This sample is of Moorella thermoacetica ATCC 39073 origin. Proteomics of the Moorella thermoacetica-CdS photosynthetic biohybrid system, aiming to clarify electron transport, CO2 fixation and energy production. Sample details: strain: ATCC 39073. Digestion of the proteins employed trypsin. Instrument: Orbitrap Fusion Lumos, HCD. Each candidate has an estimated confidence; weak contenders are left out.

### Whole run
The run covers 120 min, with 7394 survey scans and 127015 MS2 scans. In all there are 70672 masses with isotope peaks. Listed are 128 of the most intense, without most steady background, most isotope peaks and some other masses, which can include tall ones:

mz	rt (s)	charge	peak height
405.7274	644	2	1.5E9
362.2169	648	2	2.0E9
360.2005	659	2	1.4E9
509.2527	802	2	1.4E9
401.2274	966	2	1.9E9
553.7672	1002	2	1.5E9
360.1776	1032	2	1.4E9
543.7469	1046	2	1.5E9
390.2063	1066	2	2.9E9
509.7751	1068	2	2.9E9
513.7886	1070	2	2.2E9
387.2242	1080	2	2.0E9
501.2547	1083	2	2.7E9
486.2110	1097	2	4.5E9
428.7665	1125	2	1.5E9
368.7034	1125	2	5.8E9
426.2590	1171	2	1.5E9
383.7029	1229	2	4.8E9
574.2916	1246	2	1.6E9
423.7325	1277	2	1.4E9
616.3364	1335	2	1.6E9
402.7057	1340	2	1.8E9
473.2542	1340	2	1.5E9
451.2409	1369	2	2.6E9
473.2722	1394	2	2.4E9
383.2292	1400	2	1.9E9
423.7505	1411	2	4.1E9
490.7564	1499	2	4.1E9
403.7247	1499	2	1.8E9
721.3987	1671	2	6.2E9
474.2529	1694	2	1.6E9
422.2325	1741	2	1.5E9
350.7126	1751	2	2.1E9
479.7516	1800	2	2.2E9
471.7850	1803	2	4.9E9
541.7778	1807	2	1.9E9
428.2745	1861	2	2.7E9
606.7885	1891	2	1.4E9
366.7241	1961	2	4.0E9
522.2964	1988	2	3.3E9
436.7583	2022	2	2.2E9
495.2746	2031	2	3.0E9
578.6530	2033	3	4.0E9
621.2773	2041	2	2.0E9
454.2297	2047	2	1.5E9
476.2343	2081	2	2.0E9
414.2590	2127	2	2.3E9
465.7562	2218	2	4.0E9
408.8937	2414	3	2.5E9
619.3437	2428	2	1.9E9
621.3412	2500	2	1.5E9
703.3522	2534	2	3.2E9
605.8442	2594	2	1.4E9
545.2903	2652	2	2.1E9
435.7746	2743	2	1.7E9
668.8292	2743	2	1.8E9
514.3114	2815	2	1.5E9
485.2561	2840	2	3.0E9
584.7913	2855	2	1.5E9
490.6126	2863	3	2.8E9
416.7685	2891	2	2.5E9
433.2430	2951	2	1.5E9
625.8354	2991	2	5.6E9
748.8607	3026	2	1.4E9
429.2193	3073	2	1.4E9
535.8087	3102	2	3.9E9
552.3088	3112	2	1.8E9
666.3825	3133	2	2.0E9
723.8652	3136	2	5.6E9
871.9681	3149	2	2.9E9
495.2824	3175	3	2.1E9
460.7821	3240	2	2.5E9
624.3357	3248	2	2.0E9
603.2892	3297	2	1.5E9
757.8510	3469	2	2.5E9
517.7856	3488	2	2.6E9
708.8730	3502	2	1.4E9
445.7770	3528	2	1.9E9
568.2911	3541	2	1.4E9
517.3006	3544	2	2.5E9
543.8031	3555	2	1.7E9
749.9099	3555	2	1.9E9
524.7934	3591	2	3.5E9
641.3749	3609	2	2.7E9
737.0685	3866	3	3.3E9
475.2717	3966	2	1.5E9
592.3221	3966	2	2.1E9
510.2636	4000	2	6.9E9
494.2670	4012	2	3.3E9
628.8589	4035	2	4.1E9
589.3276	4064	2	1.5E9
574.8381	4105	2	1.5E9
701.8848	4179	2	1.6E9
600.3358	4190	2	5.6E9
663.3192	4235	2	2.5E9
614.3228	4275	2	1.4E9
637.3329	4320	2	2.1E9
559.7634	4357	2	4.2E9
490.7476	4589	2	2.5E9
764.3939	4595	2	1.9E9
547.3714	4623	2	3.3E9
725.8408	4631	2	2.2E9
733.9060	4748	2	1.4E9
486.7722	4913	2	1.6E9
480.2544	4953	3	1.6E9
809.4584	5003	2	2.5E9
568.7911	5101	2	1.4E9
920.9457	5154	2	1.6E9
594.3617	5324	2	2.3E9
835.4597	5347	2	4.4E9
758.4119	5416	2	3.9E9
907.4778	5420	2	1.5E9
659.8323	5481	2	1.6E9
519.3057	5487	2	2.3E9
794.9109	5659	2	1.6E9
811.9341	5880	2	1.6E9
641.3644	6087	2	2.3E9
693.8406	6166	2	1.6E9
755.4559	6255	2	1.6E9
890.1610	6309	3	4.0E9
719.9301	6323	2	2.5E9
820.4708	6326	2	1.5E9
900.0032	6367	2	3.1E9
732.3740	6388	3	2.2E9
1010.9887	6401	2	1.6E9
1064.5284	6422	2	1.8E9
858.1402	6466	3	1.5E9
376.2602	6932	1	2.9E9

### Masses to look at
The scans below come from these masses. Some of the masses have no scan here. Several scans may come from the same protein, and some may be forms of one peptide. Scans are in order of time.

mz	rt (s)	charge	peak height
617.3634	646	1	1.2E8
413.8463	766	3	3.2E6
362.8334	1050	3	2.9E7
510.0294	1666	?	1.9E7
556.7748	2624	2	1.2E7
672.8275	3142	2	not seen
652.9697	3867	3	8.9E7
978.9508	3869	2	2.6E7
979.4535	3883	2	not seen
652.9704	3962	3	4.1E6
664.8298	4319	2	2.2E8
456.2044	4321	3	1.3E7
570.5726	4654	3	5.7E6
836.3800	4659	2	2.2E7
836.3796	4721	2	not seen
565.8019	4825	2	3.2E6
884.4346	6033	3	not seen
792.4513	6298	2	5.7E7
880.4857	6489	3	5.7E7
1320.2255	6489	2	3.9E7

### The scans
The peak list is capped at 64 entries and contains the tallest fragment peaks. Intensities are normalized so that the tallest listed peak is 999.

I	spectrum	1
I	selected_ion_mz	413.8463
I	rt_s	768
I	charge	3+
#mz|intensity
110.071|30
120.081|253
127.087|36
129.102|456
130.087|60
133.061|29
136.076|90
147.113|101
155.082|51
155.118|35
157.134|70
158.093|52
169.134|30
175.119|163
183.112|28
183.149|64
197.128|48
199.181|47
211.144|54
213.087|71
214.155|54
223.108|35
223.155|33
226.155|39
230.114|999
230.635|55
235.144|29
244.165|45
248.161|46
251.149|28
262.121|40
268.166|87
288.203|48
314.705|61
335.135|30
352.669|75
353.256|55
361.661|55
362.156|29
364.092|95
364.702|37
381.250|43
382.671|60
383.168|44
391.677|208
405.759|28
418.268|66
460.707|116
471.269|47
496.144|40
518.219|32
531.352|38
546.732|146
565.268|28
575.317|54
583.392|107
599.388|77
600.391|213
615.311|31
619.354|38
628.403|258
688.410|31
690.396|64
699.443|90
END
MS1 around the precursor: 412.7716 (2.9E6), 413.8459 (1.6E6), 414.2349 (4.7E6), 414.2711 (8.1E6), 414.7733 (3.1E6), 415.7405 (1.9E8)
Ion assignments: 120.081 is imm(F), 158.093 is y1-NH3, 175.119 is y1, 230.635 is y3^2+, 352.669 is y5^2+, 460.707 is y7^2+, 518.219 is y8^2+, 546.732 is y9^2+
Best candidate: FGDTDEDRER
Conf.: 90%
Protein: Cell shape-determining protein MreB (mreB, Q2RL22)

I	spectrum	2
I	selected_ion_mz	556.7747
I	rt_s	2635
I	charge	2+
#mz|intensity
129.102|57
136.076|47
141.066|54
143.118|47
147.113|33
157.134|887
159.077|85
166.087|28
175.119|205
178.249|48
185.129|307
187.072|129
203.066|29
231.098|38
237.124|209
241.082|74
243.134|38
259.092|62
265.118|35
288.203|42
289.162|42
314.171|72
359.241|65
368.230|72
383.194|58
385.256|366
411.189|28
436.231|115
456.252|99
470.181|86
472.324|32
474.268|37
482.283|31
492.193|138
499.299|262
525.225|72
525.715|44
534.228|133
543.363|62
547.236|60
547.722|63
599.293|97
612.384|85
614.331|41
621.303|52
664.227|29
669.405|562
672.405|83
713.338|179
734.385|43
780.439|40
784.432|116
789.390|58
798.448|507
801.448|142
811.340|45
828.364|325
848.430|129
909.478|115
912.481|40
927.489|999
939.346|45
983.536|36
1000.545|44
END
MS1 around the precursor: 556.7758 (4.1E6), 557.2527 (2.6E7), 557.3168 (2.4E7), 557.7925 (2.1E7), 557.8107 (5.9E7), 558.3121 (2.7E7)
Ion assignments: 136.076 is imm(Y), 175.119 is y1, 237.124 is a2, 265.118 is b2, 456.252 is y4-H2O, 474.268 is y4, 621.303 is y5, 734.385 is y6, 784.432 is y7-CH4SO, 848.430 is y7
Best candidate: TYNLM[+15.9949]IGER
Conf.: 90%
Protein: Cell shape-determining protein MreB (mreB, Q2RL22)
Likely interfering peptide: AIEEGLNPIR, 2+, precursor 556.31. Ions: 185.129 is b2, 288.203 is y2, 314.171 is b3, 385.256 is y3, 499.299 is y4, 612.384 is y5, 669.405 is y6, 798.448 is y7, 927.489 is y8

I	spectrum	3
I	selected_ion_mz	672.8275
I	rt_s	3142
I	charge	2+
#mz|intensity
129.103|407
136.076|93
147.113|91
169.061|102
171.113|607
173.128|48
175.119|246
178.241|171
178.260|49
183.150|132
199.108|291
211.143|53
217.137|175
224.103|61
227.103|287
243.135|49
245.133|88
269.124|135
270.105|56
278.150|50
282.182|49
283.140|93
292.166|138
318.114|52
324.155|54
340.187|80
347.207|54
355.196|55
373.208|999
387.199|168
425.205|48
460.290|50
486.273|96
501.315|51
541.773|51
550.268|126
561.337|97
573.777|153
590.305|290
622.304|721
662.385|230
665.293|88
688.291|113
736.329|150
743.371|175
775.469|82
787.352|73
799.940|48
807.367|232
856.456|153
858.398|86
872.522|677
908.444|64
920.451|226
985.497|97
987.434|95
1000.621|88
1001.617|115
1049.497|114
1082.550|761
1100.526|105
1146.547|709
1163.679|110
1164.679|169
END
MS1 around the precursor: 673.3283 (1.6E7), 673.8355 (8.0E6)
Ion assignments: 171.113 is a2, 175.119 is y1, 199.108 is b2, 278.150 is b3-H2O, 324.155 is internal-PPE, 340.187 is internal-PEL, 425.205 is b4, 550.268 is y4, 573.777 is y10^2+, 590.305 is y11-CH4SO^2+, 622.304 is y11^2+, 665.293 is y5, 736.329 is y6, 743.371 is y7-CH4SO, 807.367 is y7, 856.456 is y8-CH4SO, 920.451 is y8, 985.497 is y9-CH4SO, 1049.497 is y9, 1082.550 is y10-CH4SO, 1146.547 is y10
Best candidate: TPPELAADLM[+15.9949]DR
Conf.: 99%
Protein: Cell shape-determining protein MreB (mreB, Q2RL22)
Likely interfering peptide: MIIEAVGEDPDR, 2+, precursor 672.83. Ions: 245.133 is b2, 387.199 is y3, 688.291 is y6, 858.398 is y8, 987.434 is y9, 1100.526 is y10

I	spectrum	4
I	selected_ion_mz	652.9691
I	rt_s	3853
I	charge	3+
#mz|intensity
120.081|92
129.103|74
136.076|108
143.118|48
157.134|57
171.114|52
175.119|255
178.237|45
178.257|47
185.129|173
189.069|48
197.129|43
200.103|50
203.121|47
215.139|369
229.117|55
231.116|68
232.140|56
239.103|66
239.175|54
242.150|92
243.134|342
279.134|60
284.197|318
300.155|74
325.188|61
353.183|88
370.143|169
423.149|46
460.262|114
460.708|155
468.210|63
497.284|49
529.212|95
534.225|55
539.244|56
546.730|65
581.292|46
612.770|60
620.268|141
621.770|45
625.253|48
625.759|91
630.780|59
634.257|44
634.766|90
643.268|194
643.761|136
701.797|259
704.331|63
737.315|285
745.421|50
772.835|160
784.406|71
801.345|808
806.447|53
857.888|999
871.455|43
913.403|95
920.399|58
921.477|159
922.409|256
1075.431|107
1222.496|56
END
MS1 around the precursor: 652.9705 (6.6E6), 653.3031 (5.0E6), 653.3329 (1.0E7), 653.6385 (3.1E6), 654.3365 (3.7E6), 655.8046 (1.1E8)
Relative to scan 1, this peptide measures about 717.37 Da heavier. Shared peaks include scan 1's y1, y7^2+ and y9^2+.
Ion assignments: 120.081 is imm(F), 136.076 is imm(Y), 143.118 is internal-LG-CO, 171.114 is internal-LG, 175.119 is y1, 200.103 is internal-GAA, 215.139 is a2, 242.150 is internal-LGA, 243.134 is b2, 300.155 is internal-ELG, 460.262 is y3, 460.708 is y7^2+, 546.730 is y9^2+, 620.268 is y10^2+, 701.797 is y11^2+, 704.331 is y5, 737.315 is y12^2+, 772.835 is y13^2+, 801.345 is y14^2+, 857.888 is y15^2+, 913.403 is y16-H2O^2+, 920.399 is y7, 922.409 is y16^2+, 1075.431 is y9-NH3, 1222.496 is y10-NH3
Best candidate: IELGAAYFGDTDEDRER
Conf.: 99%
Protein: Cell shape-determining protein MreB (mreB, Q2RL22)

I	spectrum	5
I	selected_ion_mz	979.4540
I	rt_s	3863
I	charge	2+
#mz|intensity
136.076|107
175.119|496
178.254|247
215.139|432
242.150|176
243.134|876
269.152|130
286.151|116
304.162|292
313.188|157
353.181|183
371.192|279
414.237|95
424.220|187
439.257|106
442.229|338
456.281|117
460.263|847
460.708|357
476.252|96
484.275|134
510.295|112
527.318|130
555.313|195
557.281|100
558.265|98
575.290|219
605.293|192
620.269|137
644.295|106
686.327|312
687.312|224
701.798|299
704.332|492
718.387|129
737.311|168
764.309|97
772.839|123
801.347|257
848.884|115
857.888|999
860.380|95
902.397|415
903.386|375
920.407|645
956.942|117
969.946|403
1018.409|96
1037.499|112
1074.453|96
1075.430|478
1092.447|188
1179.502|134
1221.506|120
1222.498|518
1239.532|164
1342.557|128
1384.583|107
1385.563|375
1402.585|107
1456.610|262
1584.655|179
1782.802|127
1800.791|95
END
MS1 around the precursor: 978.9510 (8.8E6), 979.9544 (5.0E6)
Ion assignments: 136.076 is imm(Y), 175.119 is y1, 215.139 is a2, 242.150 is internal-LGA, 243.134 is b2, 286.151 is y2-H2O, 304.162 is y2, 313.188 is internal-LGAA, 371.192 is internal-ELGA, 456.281 is a5, 460.263 is y3, 484.275 is b5, 527.318 is a6, 555.313 is b6, 557.281 is y4-H2O, 558.265 is y4-NH3, 575.290 is y4, 620.269 is y10^2+, 686.327 is y5-H2O, 687.312 is y5-NH3, 701.798 is y11^2+, 704.332 is y5, 718.387 is b7, 737.311 is y12^2+, 772.839 is y13^2+, 801.347 is y14^2+, 848.884 is y15-H2O^2+, 857.888 is y15^2+, 902.397 is y7-H2O, 903.386 is y7-NH3, 920.407 is y7, 969.946 is p-H2O^2+, 1018.409 is y8-NH3, 1037.499 is b10, 1074.453 is y9-H2O, 1075.430 is y9-NH3, 1092.447 is y9, 1221.506 is y10-H2O, 1222.498 is y10-NH3, 1239.532 is y10, 1384.583 is y11-H2O, 1385.563 is y11-NH3, 1402.585 is y11, 1456.610 is y12-NH3, 1584.655 is y14-NH3, 1782.802 is b16
Best candidate: IELGAAYFGDTDEDRER selected as M+1
Conf.: 99%
Protein: Cell shape-determining protein MreB (mreB, Q2RL22)

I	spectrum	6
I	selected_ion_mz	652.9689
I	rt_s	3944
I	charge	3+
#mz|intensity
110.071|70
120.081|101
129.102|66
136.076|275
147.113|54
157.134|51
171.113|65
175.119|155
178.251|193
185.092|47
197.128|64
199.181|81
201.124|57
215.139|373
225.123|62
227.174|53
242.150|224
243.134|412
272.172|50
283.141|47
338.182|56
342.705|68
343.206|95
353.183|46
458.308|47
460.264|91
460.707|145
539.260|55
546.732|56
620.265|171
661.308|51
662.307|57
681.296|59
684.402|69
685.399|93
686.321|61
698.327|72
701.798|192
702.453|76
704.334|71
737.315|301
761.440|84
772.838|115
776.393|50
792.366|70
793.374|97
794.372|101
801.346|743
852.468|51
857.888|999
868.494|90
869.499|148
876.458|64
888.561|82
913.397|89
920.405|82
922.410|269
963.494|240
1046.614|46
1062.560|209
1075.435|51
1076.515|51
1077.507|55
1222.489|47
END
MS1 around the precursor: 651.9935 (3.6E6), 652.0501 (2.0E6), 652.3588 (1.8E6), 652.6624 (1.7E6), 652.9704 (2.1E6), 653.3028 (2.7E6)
Same precursor as scan 4, but 2 min later. The peaks in common include that scan's y9^2+, y10^2+, y11^2+, y12^2+, y13^2+, y14^2+, y15^2+ and y16^2+.
Ion assignments: 120.081 is imm(F), 136.076 is imm(Y), 171.113 is internal-LG, 175.119 is y1, 215.139 is a2, 225.123 is b2-H2O, 242.150 is internal-LGA, 243.134 is b2, 460.264 is y3, 460.707 is y7^2+, 546.732 is y9^2+, 620.265 is y10^2+, 686.321 is y5-H2O, 701.798 is y11^2+, 704.334 is y5, 737.315 is y12^2+, 772.838 is y13^2+, 801.346 is y14^2+, 857.888 is y15^2+, 913.397 is y16-H2O^2+, 920.405 is y7, 922.410 is y16^2+, 1075.435 is y9-NH3, 1222.489 is y10-NH3
Best candidate: IELGAAYFGDTDEDRER
Conf.: 99%
Protein: Cell shape-determining protein MreB (mreB, Q2RL22)
Likely interfering peptide: KDTGDYIYEPSPEAVLR, 3+, precursor 651.66. Ions: 458.308 is y4, 684.402 is y6, 793.374 is b7, 868.494 is y8

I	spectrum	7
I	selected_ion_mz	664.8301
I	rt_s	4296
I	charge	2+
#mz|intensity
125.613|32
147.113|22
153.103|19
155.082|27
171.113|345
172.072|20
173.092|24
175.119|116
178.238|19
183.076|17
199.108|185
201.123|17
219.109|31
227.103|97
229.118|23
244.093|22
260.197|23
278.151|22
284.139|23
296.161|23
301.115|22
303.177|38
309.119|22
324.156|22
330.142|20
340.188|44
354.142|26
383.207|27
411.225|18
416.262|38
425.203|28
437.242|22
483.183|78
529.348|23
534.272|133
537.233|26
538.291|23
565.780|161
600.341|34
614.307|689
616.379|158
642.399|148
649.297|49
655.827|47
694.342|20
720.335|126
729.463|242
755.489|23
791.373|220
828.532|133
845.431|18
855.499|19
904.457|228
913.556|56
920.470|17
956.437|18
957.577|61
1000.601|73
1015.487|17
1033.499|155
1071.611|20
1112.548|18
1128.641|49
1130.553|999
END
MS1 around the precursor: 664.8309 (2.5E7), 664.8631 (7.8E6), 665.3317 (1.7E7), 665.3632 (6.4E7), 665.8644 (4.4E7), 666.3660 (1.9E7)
Compared with scan 3, this peptide measures about 15.99 Da lighter. Recurring here: scan 3's b2, b4 and y1. Moved by the same mass: scan 3's y4 to 534.272, y5 to 649.297, y6 to 720.335, y7 to 791.373, y8 to 904.457.
Ion assignments: 171.113 is a2, 175.119 is y1, 199.108 is b2, 201.123 is internal-DL-CO, 227.103 is internal-PE, 229.118 is internal-DL, 278.151 is b3-H2O, 296.161 is b3, 324.156 is internal-PPE, 340.188 is internal-PEL, 411.225 is internal-PELA, 425.203 is b4, 437.242 is internal-PPEL, 534.272 is y4, 538.291 is b5, 565.780 is y10^2+, 614.307 is y11^2+, 649.297 is y5, 655.827 is p-H2O^2+, 720.335 is y6, 791.373 is y7, 904.457 is y8, 1015.487 is y9-H2O, 1033.499 is y9, 1112.548 is y10-H2O, 1130.553 is y10
Best candidate: TPPELAADLMDR
Conf.: 99%
Protein: Cell shape-determining protein MreB (mreB, Q2RL22)
Likely interfering peptide: EAGNEVISIIGAR, 2+, precursor 664.86. Ions: 303.177 is y3, 416.262 is y4, 529.348 is y5, 616.379 is y6, 729.463 is y7, 828.532 is y8, 957.577 is y9, 1071.611 is y10, 1128.641 is y11

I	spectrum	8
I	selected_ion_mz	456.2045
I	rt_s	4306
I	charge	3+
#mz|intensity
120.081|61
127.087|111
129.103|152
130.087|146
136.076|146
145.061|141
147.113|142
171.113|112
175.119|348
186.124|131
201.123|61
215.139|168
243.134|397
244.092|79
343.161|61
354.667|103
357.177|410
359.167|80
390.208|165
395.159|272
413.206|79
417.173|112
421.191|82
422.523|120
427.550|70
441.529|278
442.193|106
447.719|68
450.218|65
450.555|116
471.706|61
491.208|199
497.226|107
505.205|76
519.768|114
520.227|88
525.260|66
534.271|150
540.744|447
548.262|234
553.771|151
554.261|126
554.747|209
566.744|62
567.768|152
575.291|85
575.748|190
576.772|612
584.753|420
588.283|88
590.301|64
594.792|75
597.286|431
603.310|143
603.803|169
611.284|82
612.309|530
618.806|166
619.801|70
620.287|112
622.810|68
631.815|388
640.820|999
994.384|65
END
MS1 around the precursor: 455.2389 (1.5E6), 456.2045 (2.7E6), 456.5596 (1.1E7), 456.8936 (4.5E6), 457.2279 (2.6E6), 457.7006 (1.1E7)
Ion assignments: 171.113 is a2, 175.119 is y1, 421.191 is y3, 422.523 is y11^3+, 471.706 is y8^2+, 534.271 is y4, 575.748 is y10-H2O^2+, 584.753 is y10^2+
Best candidate: TPPELAADLMDR plus a calcium ion in place of two protons (+37.947 Da), site not determined
Conf.: 40%
Also possible: another sequence or form [60%]
Protein: Cell shape-determining protein MreB (mreB, Q2RL22), if the peptide is right

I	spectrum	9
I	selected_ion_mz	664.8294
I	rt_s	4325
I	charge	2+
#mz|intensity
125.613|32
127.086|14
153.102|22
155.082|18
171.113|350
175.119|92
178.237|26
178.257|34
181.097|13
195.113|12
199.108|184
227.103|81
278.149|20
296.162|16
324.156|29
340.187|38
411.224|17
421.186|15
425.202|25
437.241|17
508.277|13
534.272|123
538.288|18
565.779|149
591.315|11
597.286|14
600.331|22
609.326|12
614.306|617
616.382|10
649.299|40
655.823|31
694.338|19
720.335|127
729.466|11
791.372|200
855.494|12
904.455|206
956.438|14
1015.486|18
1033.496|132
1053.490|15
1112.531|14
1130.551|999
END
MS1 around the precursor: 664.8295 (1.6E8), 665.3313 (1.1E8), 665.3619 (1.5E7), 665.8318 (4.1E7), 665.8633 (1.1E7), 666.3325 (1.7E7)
The same precursor as scan 7 and at about the same time. Shared peaks include that scan's y5, y6, y7, y8, y9, y10, y10^2+ and y11^2+.
Ion assignments: 171.113 is a2, 175.119 is y1, 181.097 is b2-H2O, 195.113 is internal-PP, 199.108 is b2, 227.103 is internal-PE, 278.149 is b3-H2O, 296.162 is b3, 324.156 is internal-PPE, 340.187 is internal-PEL, 411.224 is internal-PELA, 421.186 is y3, 425.202 is b4, 437.241 is internal-PPEL, 508.277 is internal-PPELA, 534.272 is y4, 538.288 is b5, 565.779 is y10^2+, 591.315 is b6-H2O, 597.286 is internal-PELAAD, 609.326 is b6, 614.306 is y11^2+, 649.299 is y5, 655.823 is p-H2O^2+, 720.335 is y6, 791.372 is y7, 904.455 is y8, 1015.486 is y9-H2O, 1033.496 is y9, 1112.531 is y10-H2O, 1130.551 is y10
Best candidate: TPPELAADLMDR
Conf.: 99%
Protein: Cell shape-determining protein MreB (mreB, Q2RL22)

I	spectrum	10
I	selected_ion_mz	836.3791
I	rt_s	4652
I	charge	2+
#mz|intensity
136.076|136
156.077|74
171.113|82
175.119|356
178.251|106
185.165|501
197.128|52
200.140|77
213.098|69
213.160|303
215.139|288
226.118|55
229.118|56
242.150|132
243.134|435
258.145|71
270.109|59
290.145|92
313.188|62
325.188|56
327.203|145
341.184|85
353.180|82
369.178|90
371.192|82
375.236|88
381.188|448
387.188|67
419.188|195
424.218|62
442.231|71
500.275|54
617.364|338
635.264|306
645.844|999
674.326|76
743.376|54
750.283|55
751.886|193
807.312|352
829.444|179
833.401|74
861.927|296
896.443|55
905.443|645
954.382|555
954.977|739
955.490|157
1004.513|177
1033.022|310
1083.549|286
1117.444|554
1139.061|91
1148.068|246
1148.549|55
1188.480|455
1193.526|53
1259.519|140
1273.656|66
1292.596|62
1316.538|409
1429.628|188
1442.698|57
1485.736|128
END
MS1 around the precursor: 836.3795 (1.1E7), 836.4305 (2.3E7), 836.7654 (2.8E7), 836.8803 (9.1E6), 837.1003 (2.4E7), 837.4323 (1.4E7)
Compared with scan 6, the neutral mass is about 285.14 Da lighter. Recurring here: scan 6's b2 and y1. Shifted by that mass: scan 6's y5 to 419.188 (y3 here), y7 to 635.264 (y5 here).
Ion assignments: 136.076 is imm(Y), 175.119 is y1, 215.139 is a2, 242.150 is internal-LGA, 243.134 is b2, 290.145 is y2, 313.188 is internal-LGAA, 371.192 is internal-ELGA, 419.188 is y3, 635.264 is y5, 807.312 is y7, 954.382 is y8, 1117.444 is y9, 1188.480 is y10, 1259.519 is y11, 1316.538 is y12, 1429.628 is y13
Best candidate: IELGAAYFGDTDEDR
Conf.: 99%
Protein: Cell shape-determining protein MreB (mreB, Q2RL22)
Likely interfering peptide: LVETGVVSGYPDGTFRPDLEVTR, 3+, precursor 836.43. Ions: 213.160 is b2, 375.236 is y3, 500.275 is b5, 617.364 is y5, 829.444 is y7

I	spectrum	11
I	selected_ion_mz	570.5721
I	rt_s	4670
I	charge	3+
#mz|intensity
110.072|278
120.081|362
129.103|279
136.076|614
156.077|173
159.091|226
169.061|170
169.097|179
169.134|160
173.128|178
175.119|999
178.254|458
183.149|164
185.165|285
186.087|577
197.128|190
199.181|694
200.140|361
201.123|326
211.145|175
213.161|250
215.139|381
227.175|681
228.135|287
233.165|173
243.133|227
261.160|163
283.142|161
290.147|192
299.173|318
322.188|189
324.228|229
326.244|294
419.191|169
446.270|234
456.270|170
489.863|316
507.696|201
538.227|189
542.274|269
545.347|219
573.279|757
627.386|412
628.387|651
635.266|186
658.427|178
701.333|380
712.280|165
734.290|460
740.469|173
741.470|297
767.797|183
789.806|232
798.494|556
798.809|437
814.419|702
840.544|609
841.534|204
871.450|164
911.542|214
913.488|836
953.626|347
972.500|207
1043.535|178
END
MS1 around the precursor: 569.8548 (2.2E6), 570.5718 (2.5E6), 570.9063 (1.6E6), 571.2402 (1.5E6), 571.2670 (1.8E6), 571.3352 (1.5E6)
Ion assignments: 120.081 is imm(F), 136.076 is imm(Y), 175.119 is y1, 215.139 is a2, 243.133 is b2, 290.147 is y2, 419.191 is y3, 489.863 is y13^3+, 635.266 is y5, 734.290 is y13^2+, 789.806 is y14-H2O^2+, 798.809 is y14^2+
Best candidate: IELGAAYFGDTDEDR with a calcium ion in place of two protons (+37.947 Da); the site is not settled
Conf.: 40%
Also possible: another sequence or form [60%]
Protein: Cell shape-determining protein MreB (mreB, Q2RL22), if the peptide is right

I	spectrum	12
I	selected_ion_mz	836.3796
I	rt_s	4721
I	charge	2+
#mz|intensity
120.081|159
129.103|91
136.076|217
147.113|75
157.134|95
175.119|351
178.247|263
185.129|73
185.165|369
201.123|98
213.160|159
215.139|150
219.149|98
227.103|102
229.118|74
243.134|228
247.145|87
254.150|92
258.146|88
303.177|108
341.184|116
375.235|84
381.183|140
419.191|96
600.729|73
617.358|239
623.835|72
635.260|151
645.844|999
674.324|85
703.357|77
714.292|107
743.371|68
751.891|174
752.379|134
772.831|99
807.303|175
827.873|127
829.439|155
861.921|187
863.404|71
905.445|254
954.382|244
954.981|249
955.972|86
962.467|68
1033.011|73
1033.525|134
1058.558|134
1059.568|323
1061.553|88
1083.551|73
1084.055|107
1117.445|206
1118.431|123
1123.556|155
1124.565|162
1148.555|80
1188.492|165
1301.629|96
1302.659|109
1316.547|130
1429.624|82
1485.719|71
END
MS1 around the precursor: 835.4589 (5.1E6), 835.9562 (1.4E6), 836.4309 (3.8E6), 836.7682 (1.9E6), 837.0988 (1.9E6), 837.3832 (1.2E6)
Same precursor as scan 10. Recurring here: that scan's y3, y5, y7, y8, y9, y10, y12 and y13.
Ion assignments: 120.081 is imm(F), 136.076 is imm(Y), 175.119 is y1, 215.139 is a2, 243.134 is b2, 419.191 is y3, 635.260 is y5, 807.303 is y7, 827.873 is p-NH3^2+, 954.382 is y8, 1117.445 is y9, 1188.492 is y10, 1316.547 is y12, 1429.624 is y13
Best candidate: IELGAAYFGDTDEDR
Conf.: 99%
Protein: Cell shape-determining protein MreB (mreB, Q2RL22)

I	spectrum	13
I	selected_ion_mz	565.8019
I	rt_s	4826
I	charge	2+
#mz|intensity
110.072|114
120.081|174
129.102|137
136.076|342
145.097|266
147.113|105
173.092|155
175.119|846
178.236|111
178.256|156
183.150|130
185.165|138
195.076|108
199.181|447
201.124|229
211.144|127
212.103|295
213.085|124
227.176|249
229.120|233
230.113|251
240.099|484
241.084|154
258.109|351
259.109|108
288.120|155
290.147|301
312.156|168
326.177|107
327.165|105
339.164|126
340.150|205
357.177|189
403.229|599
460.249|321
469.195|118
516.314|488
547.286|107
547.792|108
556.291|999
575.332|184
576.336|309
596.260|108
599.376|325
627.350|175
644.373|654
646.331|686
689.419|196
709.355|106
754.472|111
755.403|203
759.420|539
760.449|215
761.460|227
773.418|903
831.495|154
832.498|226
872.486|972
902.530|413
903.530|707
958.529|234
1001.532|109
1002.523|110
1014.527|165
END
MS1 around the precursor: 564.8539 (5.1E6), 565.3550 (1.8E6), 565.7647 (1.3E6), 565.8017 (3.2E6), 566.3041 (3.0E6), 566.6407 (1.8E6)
Ion assignments: 175.119 is y1, 290.147 is y2, 403.229 is y3, 460.249 is y4, 646.331 is y5, 759.420 is y6, 872.486 is y7
Best candidate: GGGSLLWGLDR
Conf.: 99%
Protein: Cell shape-determining protein MreB (mreB, Q2RL22)

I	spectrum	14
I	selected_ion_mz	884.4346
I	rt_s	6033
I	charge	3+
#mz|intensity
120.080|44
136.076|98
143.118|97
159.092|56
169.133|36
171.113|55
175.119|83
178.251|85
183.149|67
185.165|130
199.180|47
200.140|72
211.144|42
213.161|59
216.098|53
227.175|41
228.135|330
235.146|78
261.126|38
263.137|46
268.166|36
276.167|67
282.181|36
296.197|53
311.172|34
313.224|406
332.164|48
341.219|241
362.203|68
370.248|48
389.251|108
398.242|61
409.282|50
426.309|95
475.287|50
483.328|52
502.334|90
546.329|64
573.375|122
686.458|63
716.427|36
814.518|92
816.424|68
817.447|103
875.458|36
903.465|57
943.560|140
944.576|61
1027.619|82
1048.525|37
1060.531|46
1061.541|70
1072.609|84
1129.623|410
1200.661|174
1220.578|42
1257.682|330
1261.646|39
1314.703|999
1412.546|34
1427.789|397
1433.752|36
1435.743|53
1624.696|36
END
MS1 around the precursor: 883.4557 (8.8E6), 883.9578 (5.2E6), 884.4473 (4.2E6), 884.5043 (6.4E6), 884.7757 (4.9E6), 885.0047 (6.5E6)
Ion assignments: 185.165 is a2, 213.161 is b2, 282.181 is b3-H2O, 362.203 is y4, 475.287 is y5, 546.329 is y6, 716.427 is y8, 903.465 is y18^2+, 1027.619 is y11, 1624.696 is b15
Best candidate: LVSQETGMPVNMAEDPLTAVAIGTGK with a sodium ion in place of a proton (+21.982 Da); the site is not settled
Conf.: 40%
Also possible: another sequence or form [60%]
Protein: Cell shape-determining protein MreB (mreB, Q2RL22), if the peptide is right

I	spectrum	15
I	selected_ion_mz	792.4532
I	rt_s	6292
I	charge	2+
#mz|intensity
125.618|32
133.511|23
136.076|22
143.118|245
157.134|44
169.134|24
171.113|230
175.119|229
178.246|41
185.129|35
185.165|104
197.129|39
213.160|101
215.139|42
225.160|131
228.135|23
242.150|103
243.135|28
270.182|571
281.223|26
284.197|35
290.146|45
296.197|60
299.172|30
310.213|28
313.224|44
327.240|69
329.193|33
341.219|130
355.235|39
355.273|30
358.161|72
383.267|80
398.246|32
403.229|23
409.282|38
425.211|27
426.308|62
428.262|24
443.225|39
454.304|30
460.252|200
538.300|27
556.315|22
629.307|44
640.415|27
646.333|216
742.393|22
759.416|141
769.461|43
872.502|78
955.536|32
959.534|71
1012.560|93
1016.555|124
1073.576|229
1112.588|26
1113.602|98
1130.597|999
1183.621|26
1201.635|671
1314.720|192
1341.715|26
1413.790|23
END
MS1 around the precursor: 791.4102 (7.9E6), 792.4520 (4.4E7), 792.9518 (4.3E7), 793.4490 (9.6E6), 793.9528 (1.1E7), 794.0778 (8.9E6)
Against scan 13, this peptide measures about 453.30 Da heavier. The peaks in common include scan 13's y1, y2, y3, y4, y5, y6 and y7.
Ion assignments: 143.118 is a2, 157.134 is internal-LA-CO, 171.113 is b2, 175.119 is y1, 185.129 is internal-LA, 185.165 is internal-IV-CO, 213.160 is internal-IV, 242.150 is internal-LAG, 270.182 is b3, 284.197 is internal-VLA, 290.146 is y2, 299.172 is internal-LAGG, 341.219 is internal-VLAG, 355.273 is a4, 383.267 is b4, 403.229 is y3, 426.308 is a5, 443.225 is y4-NH3, 454.304 is b5, 460.252 is y4, 629.307 is y5-NH3, 646.333 is y5, 742.393 is y6-NH3, 759.416 is y6, 872.502 is y7, 959.534 is y8, 1016.555 is y9, 1073.576 is y10, 1112.588 is y11-H2O, 1130.597 is y11, 1183.621 is y12-H2O, 1201.635 is y12, 1314.720 is y13, 1413.790 is y14
Best candidate: GIVLAGGGSLLWGLDR
Conf.: 99%
Protein: Cell shape-determining protein MreB (mreB, Q2RL22)
Likely interfering peptide: LEDLTGWEVIVGPR, 2+, precursor 792.42. Ions: 243.135 is b2, 329.193 is y3, 358.161 is b3, 428.262 is y4, 640.415 is y6, 769.461 is y7, 955.536 is y8, 1012.560 is y9, 1113.602 is y10, 1341.715 is y12

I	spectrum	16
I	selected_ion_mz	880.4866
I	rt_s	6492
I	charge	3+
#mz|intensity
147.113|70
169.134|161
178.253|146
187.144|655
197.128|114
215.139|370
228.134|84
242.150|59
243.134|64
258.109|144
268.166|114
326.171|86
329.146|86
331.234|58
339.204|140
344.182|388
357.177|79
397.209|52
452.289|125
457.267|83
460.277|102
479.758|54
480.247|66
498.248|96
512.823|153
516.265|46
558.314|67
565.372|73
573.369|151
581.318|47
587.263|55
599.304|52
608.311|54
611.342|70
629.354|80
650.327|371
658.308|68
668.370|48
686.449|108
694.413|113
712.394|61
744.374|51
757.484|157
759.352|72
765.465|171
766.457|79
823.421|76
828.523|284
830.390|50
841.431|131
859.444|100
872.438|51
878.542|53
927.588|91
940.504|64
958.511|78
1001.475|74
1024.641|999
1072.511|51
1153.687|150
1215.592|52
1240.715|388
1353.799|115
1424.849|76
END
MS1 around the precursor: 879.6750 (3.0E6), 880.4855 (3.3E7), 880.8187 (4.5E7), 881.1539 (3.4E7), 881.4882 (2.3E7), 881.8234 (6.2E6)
Ion assignments: 147.113 is y1, 187.144 is a2, 197.128 is b2-H2O, 215.139 is b2, 228.134 is internal-VQ, 242.150 is internal-VAA, 243.134 is internal-IE, 258.109 is internal-QE, 268.166 is internal-PVA, 326.171 is b3-H2O, 329.146 is internal-QEA, 331.234 is y3, 339.204 is internal-PVAA, 344.182 is b3, 357.177 is internal-EVQ, 397.209 is internal-EPVA, 452.289 is internal-PVAAI, 457.267 is b4, 460.277 is y4, 512.823 is y10^2+, 558.314 is b5, 565.372 is internal-PVAAIL, 573.369 is y5, 611.342 is b6-H2O, 629.354 is b6, 686.449 is y6, 712.394 is b7-H2O, 757.484 is y7, 828.523 is y8, 841.431 is b8-H2O, 859.444 is b8, 927.588 is y9, 940.504 is b9-H2O, 958.511 is b9, 1024.641 is y10, 1153.687 is y11, 1240.715 is y12, 1353.799 is y13, 1424.849 is y14
Best candidate: TIEITATEVQEALSEPVAAILEAIK
Conf.: 99%
Protein: Cell shape-determining protein MreB (mreB, Q2RL22)

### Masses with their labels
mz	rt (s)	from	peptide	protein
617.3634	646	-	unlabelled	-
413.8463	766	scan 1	FGDTDEDRER	mreB
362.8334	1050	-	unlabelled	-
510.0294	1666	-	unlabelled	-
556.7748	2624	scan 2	TYNLM[+15.9949]IGER	mreB
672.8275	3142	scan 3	TPPELAADLM[+15.9949]DR	mreB
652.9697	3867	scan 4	IELGAAYFGDTDEDRER	mreB
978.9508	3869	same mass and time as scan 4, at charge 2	IELGAAYFGDTDEDRER	mreB
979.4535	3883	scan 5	IELGAAYFGDTDEDRER selected as M+1	mreB
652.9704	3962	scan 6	IELGAAYFGDTDEDRER	mreB
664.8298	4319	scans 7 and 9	TPPELAADLMDR	mreB
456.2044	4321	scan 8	TPPELAADLMDR with a calcium ion in place of two protons (+37.947 Da) (unlocalised) (only a guess)	mreB, if the peptide is right
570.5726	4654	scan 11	IELGAAYFGDTDEDR plus a calcium ion in place of two protons (+37.947 Da), site not determined (only a guess)	mreB, if the peptide is right
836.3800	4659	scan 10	IELGAAYFGDTDEDR	mreB
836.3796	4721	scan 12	IELGAAYFGDTDEDR	mreB
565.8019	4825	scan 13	GGGSLLWGLDR	mreB
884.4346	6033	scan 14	LVSQETGMPVNMAEDPLTAVAIGTGK plus a sodium ion in place of a proton (+21.982 Da), site not determined (only a guess)	mreB, if the peptide is right
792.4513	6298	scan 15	GIVLAGGGSLLWGLDR	mreB
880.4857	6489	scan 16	TIEITATEVQEALSEPVAAILEAIK	mreB
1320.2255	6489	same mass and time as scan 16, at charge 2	TIEITATEVQEALSEPVAAILEAIK	mreB

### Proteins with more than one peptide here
- Scans 1, 2, 3, 4, 5, 6, 7, 9, 10, 12, 13, 15 and 16: 8 peptides of Cell shape-determining protein MreB (mreB, Q2RL22). These scans cover residues 194-202, 209-225, 244-268 and 274-301 of its 346 residues. Scans 8, 11 and 14 may belong here too.